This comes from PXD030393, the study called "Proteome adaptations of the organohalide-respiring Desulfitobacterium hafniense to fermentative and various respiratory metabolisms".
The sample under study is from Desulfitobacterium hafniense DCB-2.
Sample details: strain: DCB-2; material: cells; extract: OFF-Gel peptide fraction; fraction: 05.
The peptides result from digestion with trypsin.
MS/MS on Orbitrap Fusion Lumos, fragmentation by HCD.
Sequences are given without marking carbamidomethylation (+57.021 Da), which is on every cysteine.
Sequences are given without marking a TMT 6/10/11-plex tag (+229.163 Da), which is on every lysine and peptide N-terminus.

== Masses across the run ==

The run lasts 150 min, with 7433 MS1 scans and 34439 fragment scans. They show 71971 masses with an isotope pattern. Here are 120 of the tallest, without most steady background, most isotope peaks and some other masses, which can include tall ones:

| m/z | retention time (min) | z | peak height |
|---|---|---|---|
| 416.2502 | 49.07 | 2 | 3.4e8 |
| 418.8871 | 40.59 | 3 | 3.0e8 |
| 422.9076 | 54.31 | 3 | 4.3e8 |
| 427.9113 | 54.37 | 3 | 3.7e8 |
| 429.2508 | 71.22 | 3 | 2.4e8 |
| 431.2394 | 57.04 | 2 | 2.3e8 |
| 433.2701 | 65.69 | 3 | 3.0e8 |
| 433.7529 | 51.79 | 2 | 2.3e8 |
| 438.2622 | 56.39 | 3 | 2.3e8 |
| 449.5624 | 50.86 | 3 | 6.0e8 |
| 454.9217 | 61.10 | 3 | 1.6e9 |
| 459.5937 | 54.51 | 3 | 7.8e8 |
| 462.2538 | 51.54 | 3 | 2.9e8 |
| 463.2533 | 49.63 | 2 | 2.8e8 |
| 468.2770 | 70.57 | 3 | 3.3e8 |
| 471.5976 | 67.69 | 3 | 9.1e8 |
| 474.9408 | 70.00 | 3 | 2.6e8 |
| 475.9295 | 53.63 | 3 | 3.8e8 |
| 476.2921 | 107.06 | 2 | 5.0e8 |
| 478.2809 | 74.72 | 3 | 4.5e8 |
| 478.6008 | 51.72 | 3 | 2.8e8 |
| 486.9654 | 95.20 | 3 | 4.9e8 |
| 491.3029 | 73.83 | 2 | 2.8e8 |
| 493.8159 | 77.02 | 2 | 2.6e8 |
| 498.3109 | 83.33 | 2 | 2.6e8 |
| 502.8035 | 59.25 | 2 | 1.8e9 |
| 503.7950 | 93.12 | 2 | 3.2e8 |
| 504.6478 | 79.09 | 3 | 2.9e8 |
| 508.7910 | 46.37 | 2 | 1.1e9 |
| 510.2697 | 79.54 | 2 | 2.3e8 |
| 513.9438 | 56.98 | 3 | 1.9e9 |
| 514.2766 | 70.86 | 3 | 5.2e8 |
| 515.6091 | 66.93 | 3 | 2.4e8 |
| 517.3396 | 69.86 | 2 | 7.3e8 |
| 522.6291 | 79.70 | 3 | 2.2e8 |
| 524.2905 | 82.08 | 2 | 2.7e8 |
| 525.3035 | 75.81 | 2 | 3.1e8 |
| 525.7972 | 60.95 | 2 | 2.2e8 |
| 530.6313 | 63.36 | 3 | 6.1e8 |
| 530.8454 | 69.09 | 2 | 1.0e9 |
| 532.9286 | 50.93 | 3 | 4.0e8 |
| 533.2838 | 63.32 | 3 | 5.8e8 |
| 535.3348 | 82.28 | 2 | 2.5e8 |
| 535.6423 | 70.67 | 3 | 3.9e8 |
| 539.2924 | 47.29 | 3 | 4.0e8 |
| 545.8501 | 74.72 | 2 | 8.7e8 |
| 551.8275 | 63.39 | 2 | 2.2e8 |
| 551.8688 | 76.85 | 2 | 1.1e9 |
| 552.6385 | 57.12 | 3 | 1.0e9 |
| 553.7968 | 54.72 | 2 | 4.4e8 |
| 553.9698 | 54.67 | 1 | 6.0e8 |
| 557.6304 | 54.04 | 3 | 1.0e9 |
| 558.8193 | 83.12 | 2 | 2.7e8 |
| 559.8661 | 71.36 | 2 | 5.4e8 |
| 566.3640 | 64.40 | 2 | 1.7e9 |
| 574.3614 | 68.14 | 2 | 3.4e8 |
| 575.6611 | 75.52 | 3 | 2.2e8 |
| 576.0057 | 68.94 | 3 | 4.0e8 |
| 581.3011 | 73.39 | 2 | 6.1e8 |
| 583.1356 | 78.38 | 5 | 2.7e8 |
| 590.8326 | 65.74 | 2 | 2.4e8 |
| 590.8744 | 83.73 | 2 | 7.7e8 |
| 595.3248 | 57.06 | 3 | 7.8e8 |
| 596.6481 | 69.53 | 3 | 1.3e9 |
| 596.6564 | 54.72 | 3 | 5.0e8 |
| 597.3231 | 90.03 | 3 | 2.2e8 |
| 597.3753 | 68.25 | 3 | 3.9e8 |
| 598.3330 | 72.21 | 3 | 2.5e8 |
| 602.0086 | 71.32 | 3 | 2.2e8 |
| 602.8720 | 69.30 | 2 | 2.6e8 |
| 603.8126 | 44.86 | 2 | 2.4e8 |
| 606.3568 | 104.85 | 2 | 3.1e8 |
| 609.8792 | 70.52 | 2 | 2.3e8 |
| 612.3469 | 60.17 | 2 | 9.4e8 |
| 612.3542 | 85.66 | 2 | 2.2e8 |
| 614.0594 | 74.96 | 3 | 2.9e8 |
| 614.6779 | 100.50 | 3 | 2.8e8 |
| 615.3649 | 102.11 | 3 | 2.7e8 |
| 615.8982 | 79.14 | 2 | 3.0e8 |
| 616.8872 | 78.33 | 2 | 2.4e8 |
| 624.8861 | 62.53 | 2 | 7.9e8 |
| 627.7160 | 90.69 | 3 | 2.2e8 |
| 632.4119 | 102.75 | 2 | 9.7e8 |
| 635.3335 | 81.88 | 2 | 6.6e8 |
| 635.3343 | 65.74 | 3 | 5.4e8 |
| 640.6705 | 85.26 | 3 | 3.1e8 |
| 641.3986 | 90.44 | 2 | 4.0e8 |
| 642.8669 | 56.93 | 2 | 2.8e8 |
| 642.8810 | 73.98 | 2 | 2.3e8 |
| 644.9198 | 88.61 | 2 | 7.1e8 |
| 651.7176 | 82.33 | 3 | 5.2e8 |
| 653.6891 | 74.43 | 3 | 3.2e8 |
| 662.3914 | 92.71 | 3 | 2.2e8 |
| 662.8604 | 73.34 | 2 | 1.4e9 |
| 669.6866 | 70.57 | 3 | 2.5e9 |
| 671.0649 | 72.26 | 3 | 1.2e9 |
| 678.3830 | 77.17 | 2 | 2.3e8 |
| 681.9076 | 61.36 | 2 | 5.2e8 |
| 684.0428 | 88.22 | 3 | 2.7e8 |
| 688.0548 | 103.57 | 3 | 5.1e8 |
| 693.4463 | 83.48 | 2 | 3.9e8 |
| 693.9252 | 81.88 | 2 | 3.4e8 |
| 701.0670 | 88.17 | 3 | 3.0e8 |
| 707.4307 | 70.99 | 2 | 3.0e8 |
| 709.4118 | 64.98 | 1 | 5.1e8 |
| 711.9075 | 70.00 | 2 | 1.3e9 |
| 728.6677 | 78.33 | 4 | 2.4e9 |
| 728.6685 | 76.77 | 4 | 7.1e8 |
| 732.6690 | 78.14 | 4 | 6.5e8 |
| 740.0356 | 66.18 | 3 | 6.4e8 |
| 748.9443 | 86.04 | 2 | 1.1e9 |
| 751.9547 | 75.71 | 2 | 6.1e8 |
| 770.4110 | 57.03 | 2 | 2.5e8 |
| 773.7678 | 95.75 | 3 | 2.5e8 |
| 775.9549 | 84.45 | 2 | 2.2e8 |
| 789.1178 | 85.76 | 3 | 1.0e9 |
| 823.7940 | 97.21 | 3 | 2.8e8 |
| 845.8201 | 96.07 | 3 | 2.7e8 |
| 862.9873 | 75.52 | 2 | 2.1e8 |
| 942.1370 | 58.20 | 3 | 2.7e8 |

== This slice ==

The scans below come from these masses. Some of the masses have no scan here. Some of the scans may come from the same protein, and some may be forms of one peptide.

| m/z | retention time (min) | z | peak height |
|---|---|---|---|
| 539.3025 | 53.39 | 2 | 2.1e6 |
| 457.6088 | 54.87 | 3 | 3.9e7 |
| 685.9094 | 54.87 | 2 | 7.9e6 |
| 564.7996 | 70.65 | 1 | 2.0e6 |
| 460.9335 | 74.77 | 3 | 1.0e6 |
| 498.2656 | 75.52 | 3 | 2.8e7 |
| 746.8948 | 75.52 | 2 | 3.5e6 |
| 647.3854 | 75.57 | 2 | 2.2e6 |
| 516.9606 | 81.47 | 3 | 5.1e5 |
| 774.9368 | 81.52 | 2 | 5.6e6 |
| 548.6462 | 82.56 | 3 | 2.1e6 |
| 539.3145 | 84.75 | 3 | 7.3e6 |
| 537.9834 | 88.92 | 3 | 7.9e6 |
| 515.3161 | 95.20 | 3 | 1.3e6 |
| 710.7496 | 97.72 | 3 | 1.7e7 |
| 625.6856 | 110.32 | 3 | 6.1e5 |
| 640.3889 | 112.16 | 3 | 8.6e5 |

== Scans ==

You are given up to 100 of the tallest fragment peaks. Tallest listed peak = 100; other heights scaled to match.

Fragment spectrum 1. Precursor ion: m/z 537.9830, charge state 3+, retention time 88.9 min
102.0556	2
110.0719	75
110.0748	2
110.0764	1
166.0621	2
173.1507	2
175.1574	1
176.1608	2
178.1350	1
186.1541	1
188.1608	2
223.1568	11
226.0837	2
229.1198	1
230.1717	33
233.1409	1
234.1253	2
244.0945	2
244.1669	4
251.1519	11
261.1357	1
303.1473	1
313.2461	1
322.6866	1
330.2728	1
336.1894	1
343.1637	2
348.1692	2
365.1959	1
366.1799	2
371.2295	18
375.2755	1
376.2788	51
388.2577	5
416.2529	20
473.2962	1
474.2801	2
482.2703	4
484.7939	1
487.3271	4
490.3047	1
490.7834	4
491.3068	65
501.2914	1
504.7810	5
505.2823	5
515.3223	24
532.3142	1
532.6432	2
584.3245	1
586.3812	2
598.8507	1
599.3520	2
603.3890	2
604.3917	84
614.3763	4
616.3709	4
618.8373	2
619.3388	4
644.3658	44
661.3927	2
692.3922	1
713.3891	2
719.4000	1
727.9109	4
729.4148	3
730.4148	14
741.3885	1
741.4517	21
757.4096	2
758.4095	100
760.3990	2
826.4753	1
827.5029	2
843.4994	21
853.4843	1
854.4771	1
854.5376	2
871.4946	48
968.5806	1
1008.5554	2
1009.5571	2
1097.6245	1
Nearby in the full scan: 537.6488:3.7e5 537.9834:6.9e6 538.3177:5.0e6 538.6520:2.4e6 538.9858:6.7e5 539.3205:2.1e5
Best hit: WVENLHLDK
Match confidence: secure
Source protein: Phosphoribulokinase/uridine kinase (Dhaf_3054, B8G016)
Annotation: 102.0556 (Imm-E) | 110.0719 (Imm-H) | 223.1568 (LH-CO internal) | 226.0837 (EN-H2O internal) | 229.1198 (VE internal) | 230.1717 (whole tag) | 244.0945 (EN internal) | 251.1519 (LH internal) | 343.1637 (VEN internal) | 365.1959 (NLH internal) | 366.1799 (HLD internal) | 371.2295 (y4^2) | 376.2788 (y1) | 388.2577 (a1) | 416.2529 (b1) | 473.2962 (y2-H2O) | 474.2801 (y2-NH3) | 484.7939 (y6^2) | 487.3271 (a2) | 491.3068 (y2) | 504.7810 (b6^2) | 505.2823 (b6^2 M+1) | 515.3223 (b2) | 532.3142 (p-NH3^3) | 586.3812 (y3-H2O) | 598.8507 (y8^2) | 599.3520 (y8^2 M+1) | 604.3917 (y3) | 616.3709 (a3) | 618.8373 (b8^2) | 644.3658 (b3) | 730.4148 (a4) | 741.3885 (b4-NH3) | 741.4517 (y4) | 758.4095 (b4) | 843.4994 (a5) | 853.4843 (b5-H2O) | 854.5376 (y5) | 871.4946 (b5) | 968.5806 (y6) | 1008.5554 (b6) | 1009.5571 (b6 M+1) | 1097.6245 (y7)

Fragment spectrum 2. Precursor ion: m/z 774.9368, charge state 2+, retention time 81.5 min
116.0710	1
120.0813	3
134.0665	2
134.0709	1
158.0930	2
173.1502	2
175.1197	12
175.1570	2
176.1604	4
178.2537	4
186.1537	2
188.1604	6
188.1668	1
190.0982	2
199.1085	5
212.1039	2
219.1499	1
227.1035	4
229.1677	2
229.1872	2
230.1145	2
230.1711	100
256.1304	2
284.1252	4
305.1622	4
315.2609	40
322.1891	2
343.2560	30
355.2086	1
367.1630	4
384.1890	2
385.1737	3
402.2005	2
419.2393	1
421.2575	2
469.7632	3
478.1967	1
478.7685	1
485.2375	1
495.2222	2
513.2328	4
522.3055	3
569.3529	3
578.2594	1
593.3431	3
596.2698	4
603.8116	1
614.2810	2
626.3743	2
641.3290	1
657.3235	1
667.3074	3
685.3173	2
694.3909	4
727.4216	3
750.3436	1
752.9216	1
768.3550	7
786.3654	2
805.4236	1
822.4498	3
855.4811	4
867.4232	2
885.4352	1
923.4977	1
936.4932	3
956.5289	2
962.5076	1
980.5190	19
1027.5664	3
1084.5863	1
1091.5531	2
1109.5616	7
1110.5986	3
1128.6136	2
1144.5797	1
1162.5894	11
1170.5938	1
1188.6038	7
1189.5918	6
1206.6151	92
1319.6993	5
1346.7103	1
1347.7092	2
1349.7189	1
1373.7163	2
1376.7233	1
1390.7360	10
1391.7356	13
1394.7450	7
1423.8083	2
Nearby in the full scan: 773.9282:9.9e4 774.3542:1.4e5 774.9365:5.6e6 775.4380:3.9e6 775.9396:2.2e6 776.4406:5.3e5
Best hit: IPEGTQTATVFR
Match confidence: secure
Source protein: Chaperone protein DnaJ (dnaJ, B8FUN3)
Annotation: 120.0813 (Imm-F) | 158.0930 (y1-NH3) | 175.1197 (y1) | 199.1085 (PE-CO internal) | 212.1039 (TQ-H2O internal) | 227.1035 (PE internal) | 230.1145 (TQ internal) | 230.1711 (whole tag) | 284.1252 (PEG internal) | 305.1622 (y2-NH3) | 315.2609 (a1) | 322.1891 (y2) | 343.2560 (b1) | 385.1737 (PEGT internal) | 402.2005 (TQTA internal) | 421.2575 (y3) | 513.2328 (PEGTQ internal) | 522.3055 (y4) | 569.3529 (b3) | 593.3431 (y5) | 603.8116 (y11^2) | 614.2810 (PEGTQT internal) | 626.3743 (b4) | 694.3909 (y6) | 727.4216 (b5) | 805.4236 (y7-NH3) | 822.4498 (y7) | 855.4811 (b6) | 923.4977 (y8) | 956.5289 (b7) | 962.5076 (y9-H2O) | 980.5190 (y9) | 1027.5664 (b8) | 1091.5531 (y10-H2O) | 1109.5616 (y10) | 1110.5986 (b9-H2O) | 1128.6136 (b9) | 1188.6038 (y11-H2O) | 1189.5918 (y11-NH3) | 1206.6151 (y11)

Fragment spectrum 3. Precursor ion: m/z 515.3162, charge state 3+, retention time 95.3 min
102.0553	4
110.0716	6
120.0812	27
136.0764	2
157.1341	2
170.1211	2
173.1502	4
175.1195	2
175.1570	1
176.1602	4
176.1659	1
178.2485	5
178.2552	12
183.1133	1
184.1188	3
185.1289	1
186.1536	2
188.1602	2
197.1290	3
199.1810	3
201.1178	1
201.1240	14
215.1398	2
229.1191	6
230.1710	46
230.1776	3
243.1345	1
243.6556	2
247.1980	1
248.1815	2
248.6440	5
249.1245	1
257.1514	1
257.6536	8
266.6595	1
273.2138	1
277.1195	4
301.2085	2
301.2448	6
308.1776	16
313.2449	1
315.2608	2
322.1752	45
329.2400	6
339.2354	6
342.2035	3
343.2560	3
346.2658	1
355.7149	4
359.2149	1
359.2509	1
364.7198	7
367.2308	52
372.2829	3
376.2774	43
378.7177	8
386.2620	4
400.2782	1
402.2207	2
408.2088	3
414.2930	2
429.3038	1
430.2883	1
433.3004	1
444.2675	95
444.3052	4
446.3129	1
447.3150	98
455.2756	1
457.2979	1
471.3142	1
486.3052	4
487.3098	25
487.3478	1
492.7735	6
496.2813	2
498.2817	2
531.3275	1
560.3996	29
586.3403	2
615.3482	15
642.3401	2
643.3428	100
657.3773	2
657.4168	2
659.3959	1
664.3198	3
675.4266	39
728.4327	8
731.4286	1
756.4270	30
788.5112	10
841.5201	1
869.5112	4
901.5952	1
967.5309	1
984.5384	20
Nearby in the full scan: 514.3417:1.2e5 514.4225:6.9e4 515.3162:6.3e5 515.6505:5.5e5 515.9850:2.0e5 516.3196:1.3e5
Best hit: HFEILDIAK
Match confidence: secure
Source protein: Phosphoribulokinase/uridine kinase (Dhaf_3054, B8G016)
Annotation: 102.0553 (Imm-E) | 110.0716 (Imm-H) | 120.0812 (Imm-F) | 157.1341 (IA-CO internal) | 184.1188 (b1^2) | 185.1289 (IA internal) | 201.1240 (LD-CO internal) | 215.1398 (EI-CO internal) | 229.1191 (LD internal) | 230.1710 (whole tag) | 243.1345 (EI internal) | 249.1245 (FE-CO internal) | 257.6536 (b2^2) | 277.1195 (FE internal) | 322.1752 (b3^2) | 339.2354 (a1) | 342.2035 (ILD internal) | 359.2509 (y1-NH3) | 367.2308 (b1) | 376.2774 (y1) | 378.7177 (b4^2) | 429.3038 (y2-H2O) | 430.2883 (y2-NH3) | 447.3150 (y2) | 486.3052 (a2) | 492.7735 (b6^2) | 560.3996 (y3) | 615.3482 (a3) | 643.3428 (b3) | 657.4168 (y4-H2O) | 675.4266 (y4) | 728.4327 (a4) | 756.4270 (b4) | 788.5112 (y5) | 841.5201 (a5) | 869.5112 (b5) | 901.5952 (y6) | 984.5384 (b6)

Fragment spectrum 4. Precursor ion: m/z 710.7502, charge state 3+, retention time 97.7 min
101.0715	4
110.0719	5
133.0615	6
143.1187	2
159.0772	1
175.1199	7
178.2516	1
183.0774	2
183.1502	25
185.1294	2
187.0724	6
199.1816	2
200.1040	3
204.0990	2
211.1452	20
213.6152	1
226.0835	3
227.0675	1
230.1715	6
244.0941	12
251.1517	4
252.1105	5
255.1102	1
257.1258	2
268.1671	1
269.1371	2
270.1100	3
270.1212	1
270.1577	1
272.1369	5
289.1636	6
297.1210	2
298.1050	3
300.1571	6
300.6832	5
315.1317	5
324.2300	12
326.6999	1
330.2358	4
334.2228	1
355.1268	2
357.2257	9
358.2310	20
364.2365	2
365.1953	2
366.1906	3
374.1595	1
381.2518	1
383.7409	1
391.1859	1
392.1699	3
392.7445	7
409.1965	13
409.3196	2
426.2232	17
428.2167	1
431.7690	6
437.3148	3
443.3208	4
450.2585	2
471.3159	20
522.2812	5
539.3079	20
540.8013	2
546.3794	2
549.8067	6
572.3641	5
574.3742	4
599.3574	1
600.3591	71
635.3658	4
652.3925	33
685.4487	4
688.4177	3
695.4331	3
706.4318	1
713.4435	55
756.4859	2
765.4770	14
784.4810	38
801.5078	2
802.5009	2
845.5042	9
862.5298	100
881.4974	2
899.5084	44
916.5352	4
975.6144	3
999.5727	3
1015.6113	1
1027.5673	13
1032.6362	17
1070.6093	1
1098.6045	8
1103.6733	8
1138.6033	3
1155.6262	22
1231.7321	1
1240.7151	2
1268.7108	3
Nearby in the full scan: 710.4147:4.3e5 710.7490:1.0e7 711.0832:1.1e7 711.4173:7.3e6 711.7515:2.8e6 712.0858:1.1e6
Best hit: QIELADQAGLPIIIHNR
Match confidence: secure
Source protein: Hydrolase, TatD family (Dhaf_0068, B8FY32)
Annotation: 101.0715 (Imm-Q) | 110.0719 (Imm-H) | 159.0772 (AD-CO internal) | 175.1199 (y1) | 183.1502 (LP-CO internal) | 185.1294 (LA internal) | 187.0724 (AD internal) | 200.1040 (QA internal) | 211.1452 (LP internal) | 213.6152 (y3^2) | 230.1715 (whole tag) | 244.0941 (DQ internal) | 251.1517 (IH internal) | 252.1105 (HN internal) | 257.1258 (QAG internal) | 268.1671 (GLP internal) | 270.1577 (y4^2) | 272.1369 (y2-NH3) | 289.1636 (y2) | 300.1571 (LAD internal) | 315.1317 (ADQ internal) | 324.2300 (LPI internal) | 326.6999 (y5^2) | 330.2358 (a1) | 358.2310 (b1) | 364.2365 (IIH internal) | 365.1953 (IHN internal) | 381.2518 (GLPI internal) | 409.1965 (y3-NH3) | 426.2232 (y3) | 428.2167 (LADQ internal) | 431.7690 (y7^2) | 437.3148 (LPII internal) | 443.3208 (a2) | 471.3159 (b2) | 522.2812 (y4-NH3) | 539.3079 (y4) | 572.3641 (a3) | 574.3742 (PIIIH internal) | 600.3591 (b3) | 635.3658 (y5-NH3) | 652.3925 (y5) | 685.4487 (a4) | 688.4177 (PIIIHN internal) | 695.4331 (b4-H2O) | 713.4435 (b4) | 756.4859 (a5) | 765.4770 (y6) | 784.4810 (b5) | 845.5042 (y7-NH3) | 862.5298 (y7) | 881.4974 (b6-H2O) | 899.5084 (b6) | 975.6144 (y8) | 999.5727 (a7) | 1015.6113 (y9-NH3) | 1027.5673 (b7) | 1032.6362 (y9) | 1070.6093 (a8) | 1098.6045 (b8) | 1103.6733 (y10) | 1138.6033 (b9-NH3) | 1155.6262 (b9) | 1231.7321 (y11) | 1240.7151 (a10) | 1268.7108 (b10)

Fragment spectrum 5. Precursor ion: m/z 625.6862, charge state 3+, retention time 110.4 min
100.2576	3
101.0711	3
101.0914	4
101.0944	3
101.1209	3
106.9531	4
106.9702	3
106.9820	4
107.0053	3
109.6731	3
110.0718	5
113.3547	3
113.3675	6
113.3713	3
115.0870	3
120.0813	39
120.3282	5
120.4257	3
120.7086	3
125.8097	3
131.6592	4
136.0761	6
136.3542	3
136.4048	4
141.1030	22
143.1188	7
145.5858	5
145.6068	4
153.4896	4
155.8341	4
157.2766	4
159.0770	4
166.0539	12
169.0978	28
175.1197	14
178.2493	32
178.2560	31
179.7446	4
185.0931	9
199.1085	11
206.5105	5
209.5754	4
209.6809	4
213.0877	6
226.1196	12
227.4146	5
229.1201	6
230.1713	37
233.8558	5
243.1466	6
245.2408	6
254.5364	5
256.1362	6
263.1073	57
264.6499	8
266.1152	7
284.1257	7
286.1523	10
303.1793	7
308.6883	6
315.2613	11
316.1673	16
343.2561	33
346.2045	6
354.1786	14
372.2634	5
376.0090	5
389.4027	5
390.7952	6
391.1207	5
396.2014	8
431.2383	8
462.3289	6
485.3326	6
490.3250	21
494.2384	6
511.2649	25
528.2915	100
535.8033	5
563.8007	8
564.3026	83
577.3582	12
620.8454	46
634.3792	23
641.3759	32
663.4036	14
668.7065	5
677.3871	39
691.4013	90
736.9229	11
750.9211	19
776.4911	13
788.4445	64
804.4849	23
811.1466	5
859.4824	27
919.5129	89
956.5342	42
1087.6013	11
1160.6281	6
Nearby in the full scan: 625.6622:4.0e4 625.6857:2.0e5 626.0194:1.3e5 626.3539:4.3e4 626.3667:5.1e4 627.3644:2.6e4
Best hit: unassigned

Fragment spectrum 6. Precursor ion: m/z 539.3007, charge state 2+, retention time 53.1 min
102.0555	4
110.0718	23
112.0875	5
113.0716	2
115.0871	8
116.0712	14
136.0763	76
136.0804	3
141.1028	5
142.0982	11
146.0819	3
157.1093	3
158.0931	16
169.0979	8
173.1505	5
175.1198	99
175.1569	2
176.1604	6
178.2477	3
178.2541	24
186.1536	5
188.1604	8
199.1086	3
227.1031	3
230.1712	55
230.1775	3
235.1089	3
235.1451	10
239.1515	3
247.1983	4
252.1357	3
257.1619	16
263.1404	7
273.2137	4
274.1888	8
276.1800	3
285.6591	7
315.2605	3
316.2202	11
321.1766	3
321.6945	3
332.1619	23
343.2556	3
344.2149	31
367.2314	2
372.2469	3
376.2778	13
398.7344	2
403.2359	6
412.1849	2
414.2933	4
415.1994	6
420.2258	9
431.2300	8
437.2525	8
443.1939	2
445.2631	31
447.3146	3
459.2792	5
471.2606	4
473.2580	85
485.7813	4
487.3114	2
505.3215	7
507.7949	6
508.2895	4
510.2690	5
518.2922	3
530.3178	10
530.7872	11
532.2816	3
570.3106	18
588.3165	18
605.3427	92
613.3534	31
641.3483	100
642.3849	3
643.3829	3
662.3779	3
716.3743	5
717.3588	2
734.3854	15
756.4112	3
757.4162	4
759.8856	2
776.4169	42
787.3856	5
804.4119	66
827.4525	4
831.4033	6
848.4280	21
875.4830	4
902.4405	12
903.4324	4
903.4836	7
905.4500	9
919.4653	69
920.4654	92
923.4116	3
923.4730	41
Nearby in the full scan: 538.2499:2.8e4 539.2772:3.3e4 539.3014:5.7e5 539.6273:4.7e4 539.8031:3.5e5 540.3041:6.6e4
Best hit: NEPAYVR
Match confidence: secure
Source protein: Hydrolase, TatD family (Dhaf_0068, B8FY32)
Annotation: 102.0555 (Imm-E) | 112.0875 (Imm-R-NH3) | 136.0763 (Imm-Y) | 141.1028 (PA-CO internal) | 157.1093 (y1-H2O) | 158.0931 (y1-NH3) | 169.0979 (PA internal) | 175.1198 (y1) | 199.1086 (EP-CO internal) | 227.1031 (EP internal) | 230.1712 (whole tag) | 235.1089 (AY internal) | 235.1451 (YV-CO internal) | 257.1619 (y2-NH3) | 263.1404 (YV internal) | 274.1888 (y2) | 316.2202 (a1) | 332.1619 (PAY internal) | 344.2149 (b1) | 420.2258 (y3-NH3) | 431.2300 (PAYV internal) | 437.2525 (y3) | 445.2631 (a2) | 473.2580 (b2) | 508.2895 (y4) | 530.7872 (p-NH3^2) | 570.3106 (b3) | 588.3165 (y5-NH3) | 605.3427 (y5) | 613.3534 (a4) | 641.3483 (b4) | 716.3743 (y6-H2O) | 717.3588 (y6-NH3) | 734.3854 (y6) | 776.4169 (a5) | 787.3856 (b5-NH3) | 804.4119 (b5) | 875.4830 (a6) | 903.4836 (b6)

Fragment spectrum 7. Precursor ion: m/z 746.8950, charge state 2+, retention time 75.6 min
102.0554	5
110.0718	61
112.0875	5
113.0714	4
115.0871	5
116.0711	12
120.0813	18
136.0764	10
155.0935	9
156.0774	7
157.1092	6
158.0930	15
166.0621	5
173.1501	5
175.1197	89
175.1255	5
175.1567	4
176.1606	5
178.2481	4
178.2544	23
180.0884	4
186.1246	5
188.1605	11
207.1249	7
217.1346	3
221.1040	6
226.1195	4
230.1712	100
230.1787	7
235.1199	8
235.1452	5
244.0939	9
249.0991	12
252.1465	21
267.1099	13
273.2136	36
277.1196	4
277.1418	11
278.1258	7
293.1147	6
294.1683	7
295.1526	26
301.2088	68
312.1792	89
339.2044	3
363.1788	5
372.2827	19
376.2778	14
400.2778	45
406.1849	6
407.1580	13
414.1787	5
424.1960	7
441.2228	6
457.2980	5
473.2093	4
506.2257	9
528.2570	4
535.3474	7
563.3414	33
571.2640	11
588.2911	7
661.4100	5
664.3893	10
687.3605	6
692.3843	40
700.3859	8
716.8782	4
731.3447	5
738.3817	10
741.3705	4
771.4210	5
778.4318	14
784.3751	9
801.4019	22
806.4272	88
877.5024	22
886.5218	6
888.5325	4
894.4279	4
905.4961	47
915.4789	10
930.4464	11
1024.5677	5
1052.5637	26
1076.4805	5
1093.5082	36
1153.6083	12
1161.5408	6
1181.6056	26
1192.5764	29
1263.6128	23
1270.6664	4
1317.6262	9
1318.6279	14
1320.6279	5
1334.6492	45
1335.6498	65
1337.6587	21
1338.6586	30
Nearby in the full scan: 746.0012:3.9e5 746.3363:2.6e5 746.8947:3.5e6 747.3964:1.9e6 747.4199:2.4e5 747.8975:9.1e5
Best hit: AVYENVFEHR
Match confidence: secure
Source protein: 5'-nucleotidase SurE (surE, B8FYS8)
Annotation: 102.0554 (Imm-E) | 110.0718 (Imm-H) | 112.0875 (Imm-R-NH3) | 120.0813 (Imm-F) | 136.0764 (Imm-Y) | 157.1092 (y1-H2O) | 158.0930 (y1-NH3) | 175.1197 (y1) | 230.1712 (whole tag) | 244.0939 (EN internal) | 249.0991 (EH-H2O internal) | 267.1099 (EH internal) | 273.2136 (a1) | 277.1196 (FE internal) | 293.1147 (YE internal) | 294.1683 (y2-H2O) | 295.1526 (y2-NH3) | 301.2088 (b1) | 312.1792 (y2) | 372.2827 (a2) | 400.2778 (b2) | 407.1580 (YEN internal) | 414.1787 (FEH internal) | 424.1960 (y3-NH3) | 441.2228 (y3) | 506.2257 (VYEN internal) | 535.3474 (a3) | 563.3414 (b3) | 571.2640 (y4-NH3) | 588.2911 (y4) | 664.3893 (a4) | 687.3605 (y5) | 692.3843 (b4) | 738.3817 (p-NH3^2) | 778.4318 (a5) | 784.3751 (y6-NH3) | 801.4019 (y6) | 806.4272 (b5) | 877.5024 (a6) | 905.4961 (b6) | 930.4464 (y7) | 1024.5677 (a7) | 1052.5637 (b7) | 1076.4805 (y8-NH3) | 1093.5082 (y8) | 1153.6083 (a8) | 1181.6056 (b8) | 1192.5764 (y9)

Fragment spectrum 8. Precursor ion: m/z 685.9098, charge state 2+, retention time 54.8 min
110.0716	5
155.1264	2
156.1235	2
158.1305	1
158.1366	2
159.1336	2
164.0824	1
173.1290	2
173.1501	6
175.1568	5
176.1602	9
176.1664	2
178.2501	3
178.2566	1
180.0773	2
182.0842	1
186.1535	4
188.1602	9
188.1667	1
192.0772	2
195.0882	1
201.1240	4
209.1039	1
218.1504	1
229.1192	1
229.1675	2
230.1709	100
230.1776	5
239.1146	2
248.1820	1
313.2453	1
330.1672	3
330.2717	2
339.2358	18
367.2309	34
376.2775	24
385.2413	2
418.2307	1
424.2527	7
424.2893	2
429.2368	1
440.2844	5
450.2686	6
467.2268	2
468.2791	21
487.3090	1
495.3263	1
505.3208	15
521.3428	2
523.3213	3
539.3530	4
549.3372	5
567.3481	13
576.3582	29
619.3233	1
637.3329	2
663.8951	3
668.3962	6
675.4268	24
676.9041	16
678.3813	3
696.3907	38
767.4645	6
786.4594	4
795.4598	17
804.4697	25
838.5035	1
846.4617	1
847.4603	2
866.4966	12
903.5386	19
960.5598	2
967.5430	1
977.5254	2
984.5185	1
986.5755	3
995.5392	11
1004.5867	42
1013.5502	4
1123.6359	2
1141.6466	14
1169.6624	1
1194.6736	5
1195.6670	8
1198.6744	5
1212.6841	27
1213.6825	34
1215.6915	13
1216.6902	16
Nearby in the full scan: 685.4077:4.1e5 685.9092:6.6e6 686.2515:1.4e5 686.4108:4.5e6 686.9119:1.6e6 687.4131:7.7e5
Best hit: HTVEVAEK
Match confidence: secure
Source protein: Hydrolase, TatD family (Dhaf_0068, B8FY32)
Annotation: 110.0716 (Imm-H) | 173.1290 (TV-CO internal) | 201.1240 (TV internal) | 229.1192 (VE internal) | 230.1709 (whole tag) | 330.1672 (TVE internal) | 339.2358 (a1) | 367.2309 (b1) | 376.2775 (y1) | 429.2368 (TVEV internal) | 440.2844 (a2) | 450.2686 (b2-H2O) | 468.2791 (b2) | 487.3090 (y2-H2O) | 505.3208 (y2) | 539.3530 (a3) | 549.3372 (b3-H2O) | 567.3481 (b3) | 576.3582 (y3) | 668.3962 (a4) | 675.4268 (y4) | 676.9041 (p-H2O^2) | 678.3813 (b4-H2O) | 696.3907 (b4) | 767.4645 (a5) | 786.4594 (y5-H2O) | 795.4598 (b5) | 804.4697 (y5) | 838.5035 (a6) | 866.4966 (b6) | 903.5386 (y6) | 967.5430 (a7) | 977.5254 (b7-H2O) | 986.5755 (y7-H2O) | 995.5392 (b7) | 1004.5867 (y7)

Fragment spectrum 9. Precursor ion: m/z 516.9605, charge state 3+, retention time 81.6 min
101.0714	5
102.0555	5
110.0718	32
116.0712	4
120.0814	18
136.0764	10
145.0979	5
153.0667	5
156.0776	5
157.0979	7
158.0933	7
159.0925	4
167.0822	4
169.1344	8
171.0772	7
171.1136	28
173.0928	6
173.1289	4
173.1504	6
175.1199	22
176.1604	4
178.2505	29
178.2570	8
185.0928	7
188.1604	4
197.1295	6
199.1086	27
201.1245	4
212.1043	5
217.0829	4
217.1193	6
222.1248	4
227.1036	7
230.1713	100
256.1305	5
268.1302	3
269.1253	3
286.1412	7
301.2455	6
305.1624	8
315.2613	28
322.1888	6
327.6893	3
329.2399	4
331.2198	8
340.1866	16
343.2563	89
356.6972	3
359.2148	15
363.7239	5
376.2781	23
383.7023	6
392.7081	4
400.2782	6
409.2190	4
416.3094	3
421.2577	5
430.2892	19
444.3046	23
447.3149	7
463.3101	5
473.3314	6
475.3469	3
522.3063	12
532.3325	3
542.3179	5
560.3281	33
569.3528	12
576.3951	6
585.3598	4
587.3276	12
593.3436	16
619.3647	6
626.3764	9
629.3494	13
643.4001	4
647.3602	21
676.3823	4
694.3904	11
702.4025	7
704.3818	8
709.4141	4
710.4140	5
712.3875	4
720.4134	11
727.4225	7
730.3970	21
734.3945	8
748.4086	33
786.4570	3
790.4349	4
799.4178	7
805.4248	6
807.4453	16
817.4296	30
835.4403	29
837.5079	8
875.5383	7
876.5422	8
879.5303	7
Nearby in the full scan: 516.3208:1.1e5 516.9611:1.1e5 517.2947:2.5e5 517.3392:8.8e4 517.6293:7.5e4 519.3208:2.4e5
The same neutral mass as scan 2, in a different charge state and at about the same time. Recurring here: that scan's b4, b5, y1, y2, y3, y4, y5 and y6.
Best hit: IPEGTQTATVFR
Match confidence: secure
Source protein: Chaperone protein DnaJ (dnaJ, B8FUN3)
Annotation: 101.0714 (Imm-Q) | 102.0555 (Imm-E) | 120.0814 (Imm-F) | 158.0933 (y1-NH3) | 175.1199 (y1) | 230.1713 (whole tag) | 305.1624 (y2-NH3) | 315.2613 (a1) | 322.1888 (y2) | 343.2563 (b1) | 421.2577 (y3) | 522.3063 (y4) | 569.3528 (b3) | 593.3436 (y5) | 626.3764 (b4) | 676.3823 (y6-H2O) | 694.3904 (y6) | 709.4141 (b5-H2O) | 727.4225 (b5) | 805.4248 (y7-NH3)

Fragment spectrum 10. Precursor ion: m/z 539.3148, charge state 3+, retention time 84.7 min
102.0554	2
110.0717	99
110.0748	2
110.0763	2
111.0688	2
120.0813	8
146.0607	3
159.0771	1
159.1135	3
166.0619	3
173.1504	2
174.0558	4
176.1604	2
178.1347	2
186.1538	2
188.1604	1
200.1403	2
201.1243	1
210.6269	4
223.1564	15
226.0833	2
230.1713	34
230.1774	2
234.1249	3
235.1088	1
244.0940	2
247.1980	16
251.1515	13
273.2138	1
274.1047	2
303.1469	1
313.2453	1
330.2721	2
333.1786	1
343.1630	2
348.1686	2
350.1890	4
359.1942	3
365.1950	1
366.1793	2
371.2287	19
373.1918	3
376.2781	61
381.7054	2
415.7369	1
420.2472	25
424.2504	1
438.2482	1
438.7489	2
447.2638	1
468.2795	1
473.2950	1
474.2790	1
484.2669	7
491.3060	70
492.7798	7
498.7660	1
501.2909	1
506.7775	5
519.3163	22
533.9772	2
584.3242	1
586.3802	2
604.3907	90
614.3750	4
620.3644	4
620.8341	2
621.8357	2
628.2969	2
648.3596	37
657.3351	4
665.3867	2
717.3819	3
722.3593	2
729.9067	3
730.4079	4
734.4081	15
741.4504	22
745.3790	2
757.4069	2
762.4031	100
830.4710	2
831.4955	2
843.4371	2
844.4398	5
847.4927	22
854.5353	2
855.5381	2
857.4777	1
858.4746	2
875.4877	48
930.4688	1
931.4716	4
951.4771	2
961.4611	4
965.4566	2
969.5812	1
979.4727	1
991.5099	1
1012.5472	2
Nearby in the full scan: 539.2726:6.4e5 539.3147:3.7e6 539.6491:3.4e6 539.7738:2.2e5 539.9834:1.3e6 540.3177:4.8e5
Against scan 1, this peptide measures about 4.00 Da heavier. Recurring here: scan 1's y1, y2, y3, y4, y4^2 and y5. Shifted by that mass: that scan's b1 to 420.2472, b2 to 519.3163, b3 to 648.3596, b4 to 762.4031, b5 to 875.4877.
Best hit: W(kyn)VENLHLDK
Match confidence: probable
Source protein: Phosphoribulokinase/uridine kinase (Dhaf_3054, B8G016)
Annotation: 102.0554 (Imm-E) | 110.0717 (Imm-H) | 223.1564 (LH-CO internal) | 226.0833 (EN-H2O internal) | 230.1713 (whole tag) | 244.0940 (EN internal) | 251.1515 (LH internal) | 343.1630 (VEN internal) | 365.1950 (NLH internal) | 366.1793 (HLD internal) | 371.2287 (y4^2) | 376.2781 (y1) | 420.2472 (b1) | 473.2950 (y2-H2O) | 474.2790 (y2-NH3) | 491.3060 (y2) | 506.7775 (b6^2) | 519.3163 (b2) | 586.3802 (y3-H2O) | 604.3907 (y3) | 620.3644 (a3) | 620.8341 (b8^2) | 648.3596 (b3) | 734.4081 (a4) | 741.4504 (y4) | 745.3790 (b4-NH3) | 762.4031 (b4) | 847.4927 (a5) | 854.5353 (y5) | 855.5381 (y5 M+1) | 857.4777 (b5-H2O) | 875.4877 (b5) | 1012.5472 (b6)

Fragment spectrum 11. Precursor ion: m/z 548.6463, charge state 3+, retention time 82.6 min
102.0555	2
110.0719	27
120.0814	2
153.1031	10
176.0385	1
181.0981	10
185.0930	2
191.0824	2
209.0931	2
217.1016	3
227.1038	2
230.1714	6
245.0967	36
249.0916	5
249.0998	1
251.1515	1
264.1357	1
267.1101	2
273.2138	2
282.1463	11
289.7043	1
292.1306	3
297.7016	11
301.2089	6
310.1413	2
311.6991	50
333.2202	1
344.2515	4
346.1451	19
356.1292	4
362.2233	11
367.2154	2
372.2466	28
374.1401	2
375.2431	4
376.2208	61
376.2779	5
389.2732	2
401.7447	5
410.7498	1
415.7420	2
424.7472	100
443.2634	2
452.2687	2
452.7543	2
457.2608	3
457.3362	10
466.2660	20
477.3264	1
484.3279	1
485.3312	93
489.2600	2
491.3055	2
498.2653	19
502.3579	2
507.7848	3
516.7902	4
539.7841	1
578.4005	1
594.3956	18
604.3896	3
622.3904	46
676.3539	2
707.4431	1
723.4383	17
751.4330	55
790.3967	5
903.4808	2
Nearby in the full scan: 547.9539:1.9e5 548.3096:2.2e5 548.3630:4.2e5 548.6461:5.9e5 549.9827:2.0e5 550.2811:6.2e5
Best hit: W(diox)VENLHLDK
Match confidence: uncertain
Source protein: Phosphoribulokinase/uridine kinase (Dhaf_3054, B8G016), if the peptide is right
Annotation: 102.0555 (Imm-E) | 110.0719 (Imm-H) | 230.1714 (whole tag) | 362.2233 (y4-H2O^2) | 376.2779 (y1) | 491.3055 (y2) | 604.3896 (y3) | 676.3539 (b3) | 723.4383 (y4-H2O) | 790.3967 (b4) | 903.4808 (b5)

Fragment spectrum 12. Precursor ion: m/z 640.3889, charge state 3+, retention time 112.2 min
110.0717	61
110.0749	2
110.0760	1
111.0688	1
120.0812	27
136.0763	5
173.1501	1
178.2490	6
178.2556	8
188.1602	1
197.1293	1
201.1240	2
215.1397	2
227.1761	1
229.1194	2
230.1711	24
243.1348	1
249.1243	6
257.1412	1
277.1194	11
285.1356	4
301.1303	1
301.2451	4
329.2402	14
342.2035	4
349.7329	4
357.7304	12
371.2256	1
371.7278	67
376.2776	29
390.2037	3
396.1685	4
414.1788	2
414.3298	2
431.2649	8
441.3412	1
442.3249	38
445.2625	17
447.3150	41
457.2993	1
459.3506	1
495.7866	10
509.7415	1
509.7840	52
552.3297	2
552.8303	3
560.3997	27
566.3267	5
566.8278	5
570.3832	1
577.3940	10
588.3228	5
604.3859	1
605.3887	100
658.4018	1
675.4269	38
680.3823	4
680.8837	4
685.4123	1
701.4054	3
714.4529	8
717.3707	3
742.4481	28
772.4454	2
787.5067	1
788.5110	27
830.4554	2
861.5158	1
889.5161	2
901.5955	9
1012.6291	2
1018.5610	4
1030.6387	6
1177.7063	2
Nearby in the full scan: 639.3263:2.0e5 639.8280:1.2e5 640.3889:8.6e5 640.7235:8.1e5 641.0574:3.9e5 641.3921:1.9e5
Relative to scan 3, this peptide measures about 375.22 Da heavier. Recurring here: that scan's y1, y2, y3, y4, y5 and y6. Shifted by that mass, divided by the ion's charge: that scan's b1 to 742.4481 (b4 here), b1^2 to 371.7278 (b4^2 here), b2^2 to 445.2625 (b5^2 here), b3 to 1018.5610 (b6 here), b3^2 to 509.7840 (b6^2 here).
Best hit: VLYHFEILDIAK
Match confidence: secure
Source protein: Phosphoribulokinase/uridine kinase (Dhaf_3054, B8G016)
Annotation: 110.0717 (Imm-H) | 120.0812 (Imm-F) | 136.0763 (Imm-Y) | 201.1240 (LD-CO internal) | 215.1397 (EI-CO internal) | 227.1761 (IL internal) | 229.1194 (LD internal) | 230.1711 (whole tag) | 243.1348 (EI internal) | 249.1243 (FE-CO internal) | 257.1412 (HF-CO internal) | 277.1194 (FE internal) | 285.1356 (HF internal) | 301.1303 (YH internal) | 301.2451 (a1) | 329.2402 (b1) | 342.2035 (ILD internal) | 371.7278 (b4^2) | 376.2776 (y1) | 390.2037 (FEI internal) | 396.1685 (HFE-H2O internal) | 414.1788 (HFE internal) | 414.3298 (a2) | 442.3249 (b2) | 445.2625 (b5^2) | 447.3150 (y2) | 509.7840 (b6^2) | 560.3997 (y3) | 566.3267 (b7^2) | 566.8278 (b7^2 M+1) | 577.3940 (a3) | 605.3887 (b3) | 658.4018 (y4-NH3) | 675.4269 (y4) | 680.3823 (b9^2) | 680.8837 (b9^2 M+1) | 714.4529 (a4) | 742.4481 (b4) | 772.4454 (b11^2) | 788.5110 (y5) | 889.5161 (b5) | 901.5955 (y6) | 1012.6291 (y7-H2O) | 1018.5610 (b6) | 1030.6387 (y7) | 1177.7063 (y8)

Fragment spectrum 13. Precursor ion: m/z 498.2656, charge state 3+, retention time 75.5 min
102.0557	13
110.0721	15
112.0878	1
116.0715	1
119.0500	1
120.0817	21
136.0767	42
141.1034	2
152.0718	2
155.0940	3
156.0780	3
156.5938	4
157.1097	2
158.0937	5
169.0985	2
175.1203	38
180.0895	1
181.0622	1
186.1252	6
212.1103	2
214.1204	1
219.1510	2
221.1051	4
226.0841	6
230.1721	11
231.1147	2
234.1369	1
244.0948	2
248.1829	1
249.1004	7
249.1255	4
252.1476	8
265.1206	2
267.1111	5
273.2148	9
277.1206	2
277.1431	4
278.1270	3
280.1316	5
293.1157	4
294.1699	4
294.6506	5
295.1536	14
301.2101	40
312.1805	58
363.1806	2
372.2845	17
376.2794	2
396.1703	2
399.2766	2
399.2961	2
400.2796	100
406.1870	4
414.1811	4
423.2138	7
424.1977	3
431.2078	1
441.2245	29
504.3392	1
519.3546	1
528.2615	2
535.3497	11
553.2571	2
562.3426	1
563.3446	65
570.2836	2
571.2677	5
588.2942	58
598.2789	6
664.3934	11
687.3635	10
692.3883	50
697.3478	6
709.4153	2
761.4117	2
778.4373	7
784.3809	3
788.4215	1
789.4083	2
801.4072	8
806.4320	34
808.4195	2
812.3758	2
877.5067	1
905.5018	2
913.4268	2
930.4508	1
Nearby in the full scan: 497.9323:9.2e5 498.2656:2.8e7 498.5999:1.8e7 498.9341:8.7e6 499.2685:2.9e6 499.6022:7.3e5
The same neutral mass as scan 7, in a different charge state and at about the same time. Shared peaks include that scan's b6, y1, y2, y3, y4, y5, y6 and y7.
Best hit: AVYENVFEHR
Match confidence: secure
Source protein: 5'-nucleotidase SurE (surE, B8FYS8)
Annotation: 102.0557 (Imm-E) | 110.0721 (Imm-H) | 112.0878 (Imm-R-NH3) | 120.0817 (Imm-F) | 136.0767 (Imm-Y) | 156.5938 (y2^2) | 157.1097 (y1-H2O) | 158.0937 (y1-NH3) | 175.1203 (y1) | 186.1252 (NV-CO internal) | 212.1103 (y3-H2O^2) | 214.1204 (NV internal) | 226.0841 (EN-H2O internal) | 230.1721 (whole tag) | 244.0948 (EN internal) | 249.1004 (EH-H2O internal) | 249.1255 (FE-CO internal) | 265.1206 (YE-CO internal) | 267.1111 (EH internal) | 273.2148 (a1) | 277.1206 (FE internal) | 293.1157 (YE internal) | 294.1699 (y2-H2O) | 294.6506 (y4^2) | 295.1536 (y2-NH3) | 301.2101 (b1) | 312.1805 (y2) | 372.2845 (a2) | 396.1703 (FEH-H2O internal) | 400.2796 (b2) | 414.1811 (FEH internal) | 423.2138 (y3-H2O) | 424.1977 (y3-NH3) | 441.2245 (y3) | 535.3497 (a3) | 563.3446 (b3) | 570.2836 (y4-H2O) | 571.2677 (y4-NH3) | 588.2942 (y4) | 664.3934 (a4) | 687.3635 (y5) | 692.3883 (b4) | 778.4373 (a5) | 784.3809 (y6-NH3) | 788.4215 (b5-H2O) | 789.4083 (b5-NH3) | 801.4072 (y6) | 806.4320 (b5) | 877.5067 (a6) | 905.5018 (b6) | 913.4268 (y7-NH3) | 930.4508 (y7)

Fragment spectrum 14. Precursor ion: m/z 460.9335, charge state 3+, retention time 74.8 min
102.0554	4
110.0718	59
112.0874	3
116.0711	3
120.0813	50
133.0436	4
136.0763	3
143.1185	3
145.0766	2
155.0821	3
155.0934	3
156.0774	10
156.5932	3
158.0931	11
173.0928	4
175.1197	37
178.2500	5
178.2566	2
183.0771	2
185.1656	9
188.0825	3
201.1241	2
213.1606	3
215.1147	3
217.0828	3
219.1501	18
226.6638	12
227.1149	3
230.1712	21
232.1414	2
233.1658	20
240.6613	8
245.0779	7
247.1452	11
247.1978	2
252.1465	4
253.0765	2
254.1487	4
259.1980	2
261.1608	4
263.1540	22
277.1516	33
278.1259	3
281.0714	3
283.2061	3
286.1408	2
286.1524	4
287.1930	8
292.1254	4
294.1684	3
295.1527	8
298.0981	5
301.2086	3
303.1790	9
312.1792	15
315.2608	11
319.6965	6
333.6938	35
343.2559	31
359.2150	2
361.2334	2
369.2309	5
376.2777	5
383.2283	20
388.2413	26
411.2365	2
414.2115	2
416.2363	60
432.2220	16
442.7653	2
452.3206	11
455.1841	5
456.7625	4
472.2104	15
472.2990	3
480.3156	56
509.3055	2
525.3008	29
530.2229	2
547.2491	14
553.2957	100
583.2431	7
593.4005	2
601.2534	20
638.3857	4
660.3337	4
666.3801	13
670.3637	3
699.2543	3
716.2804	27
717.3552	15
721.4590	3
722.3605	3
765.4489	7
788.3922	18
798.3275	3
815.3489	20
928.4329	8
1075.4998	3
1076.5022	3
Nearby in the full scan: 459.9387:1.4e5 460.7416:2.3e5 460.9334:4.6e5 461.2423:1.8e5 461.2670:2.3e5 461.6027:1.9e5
Best hit: LHIAGIDEAGR
Match confidence: secure
Source protein: Ribonuclease HII (rnhB, B8FRK8)
Annotation: 102.0554 (Imm-E) | 110.0718 (Imm-H) | 112.0874 (Imm-R-NH3) | 158.0931 (y1-NH3) | 175.1197 (y1) | 215.1147 (y2-NH3) | 230.1712 (whole tag) | 232.1414 (y2) | 240.6613 (b2^2) | 286.1408 (GID internal) | 286.1524 (y3-NH3) | 303.1790 (y3) | 315.2608 (a1) | 343.2559 (b1) | 361.2334 (b5^2) | 414.2115 (y4-H2O) | 432.2220 (y4) | 452.3206 (a2) | 480.3156 (b2) | 530.2229 (y5-NH3) | 547.2491 (y5) | 593.4005 (b3) | 660.3337 (y6) | 717.3552 (y7) | 721.4590 (b5) | 788.3922 (y8)

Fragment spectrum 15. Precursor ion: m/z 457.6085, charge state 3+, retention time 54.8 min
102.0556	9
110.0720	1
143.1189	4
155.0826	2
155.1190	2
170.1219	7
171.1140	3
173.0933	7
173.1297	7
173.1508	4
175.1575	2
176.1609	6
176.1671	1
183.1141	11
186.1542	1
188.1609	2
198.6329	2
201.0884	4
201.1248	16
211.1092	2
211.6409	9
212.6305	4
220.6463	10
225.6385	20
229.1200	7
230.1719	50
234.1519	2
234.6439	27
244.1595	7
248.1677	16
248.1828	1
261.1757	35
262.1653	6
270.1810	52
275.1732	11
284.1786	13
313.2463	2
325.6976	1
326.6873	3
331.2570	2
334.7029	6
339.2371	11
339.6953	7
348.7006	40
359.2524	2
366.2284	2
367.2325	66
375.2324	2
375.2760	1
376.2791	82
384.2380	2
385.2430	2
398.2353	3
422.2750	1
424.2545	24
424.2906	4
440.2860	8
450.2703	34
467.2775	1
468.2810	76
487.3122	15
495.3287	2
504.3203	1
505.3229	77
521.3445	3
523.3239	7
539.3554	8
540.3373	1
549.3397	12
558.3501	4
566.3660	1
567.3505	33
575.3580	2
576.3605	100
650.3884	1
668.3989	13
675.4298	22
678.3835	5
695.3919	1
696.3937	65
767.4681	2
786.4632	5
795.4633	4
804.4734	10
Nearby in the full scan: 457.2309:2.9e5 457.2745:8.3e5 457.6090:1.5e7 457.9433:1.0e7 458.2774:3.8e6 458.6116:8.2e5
The same neutral mass as scan 8, at another charge and at about the same time. The peaks in common include that scan's b3, b4, b5, y1, y2, y3, y4 and y5.
Best hit: HTVEVAEK
Match confidence: secure
Source protein: Hydrolase, TatD family (Dhaf_0068, B8FY32)
Annotation: 102.0556 (Imm-E) | 110.0720 (Imm-H) | 143.1189 (VA-CO internal) | 171.1140 (VA internal) | 173.0933 (AE-CO internal) | 173.1297 (TV-CO internal) | 183.1141 (TV-H2O internal) | 201.0884 (AE internal) | 201.1248 (TV internal) | 211.1092 (VE-H2O internal) | 225.6385 (b2-H2O^2) | 229.1200 (VE internal) | 230.1719 (whole tag) | 234.6439 (b2^2) | 244.1595 (y2-H2O^2) | 275.1732 (b3-H2O^2) | 284.1786 (b3^2) | 339.2371 (a1) | 339.6953 (b4-H2O^2) | 348.7006 (b4^2) | 359.2524 (y1-NH3) | 367.2325 (b1) | 376.2791 (y1) | 398.2353 (b5^2) | 440.2860 (a2) | 450.2703 (b2-H2O) | 468.2810 (b2) | 487.3122 (y2-H2O) | 505.3229 (y2) | 539.3554 (a3) | 549.3397 (b3-H2O) | 558.3501 (y3-H2O) | 567.3505 (b3) | 576.3605 (y3) | 668.3989 (a4) | 675.4298 (y4) | 678.3835 (b4-H2O) | 696.3937 (b4) | 767.4681 (a5) | 786.4632 (y5-H2O) | 795.4633 (b5) | 804.4734 (y5)

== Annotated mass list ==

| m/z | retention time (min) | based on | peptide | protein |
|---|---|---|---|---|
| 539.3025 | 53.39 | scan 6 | NEPAYVR | Hydrolase, TatD family (B8FY32) |
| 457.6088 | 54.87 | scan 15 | HTVEVAEK | Hydrolase, TatD family (B8FY32) |
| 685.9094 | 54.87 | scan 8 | HTVEVAEK | Hydrolase, TatD family (B8FY32) |
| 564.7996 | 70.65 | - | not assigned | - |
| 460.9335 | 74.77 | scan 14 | LHIAGIDEAGR | rnhB |
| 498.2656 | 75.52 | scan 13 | AVYENVFEHR | surE |
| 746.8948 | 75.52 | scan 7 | AVYENVFEHR | surE |
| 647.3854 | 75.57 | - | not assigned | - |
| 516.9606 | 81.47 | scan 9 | IPEGTQTATVFR | dnaJ |
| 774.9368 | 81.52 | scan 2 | IPEGTQTATVFR | dnaJ |
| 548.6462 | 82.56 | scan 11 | W(diox)VENLHLDK (only a guess) | Phosphoribulokinase/uridine kinase (B8G016), if the peptide is right |
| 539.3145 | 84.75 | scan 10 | W(kyn)VENLHLDK | Phosphoribulokinase/uridine kinase (B8G016) |
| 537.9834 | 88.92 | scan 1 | WVENLHLDK | Phosphoribulokinase/uridine kinase (B8G016) |
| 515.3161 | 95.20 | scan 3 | HFEILDIAK | Phosphoribulokinase/uridine kinase (B8G016) |
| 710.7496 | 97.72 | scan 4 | QIELADQAGLPIIIHNR | Hydrolase, TatD family (B8FY32) |
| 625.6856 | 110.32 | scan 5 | not assigned | - |
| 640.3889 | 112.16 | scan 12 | VLYHFEILDIAK | Phosphoribulokinase/uridine kinase (B8G016) |

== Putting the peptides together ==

- Scans 1, 3, 10 and 12: 3 peptides of Phosphoribulokinase/uridine kinase (Dhaf_3054, B8G016). These scans cover residues 149-157 and 435-446 of its 462 residues. Scan 11 may belong here too.
- Scans 4, 6, 8 and 15: 3 peptides of Hydrolase, TatD family (Dhaf_0068, B8FY32). These scans cover residues 114-130, 184-191 and 216-222 of its 253 residues.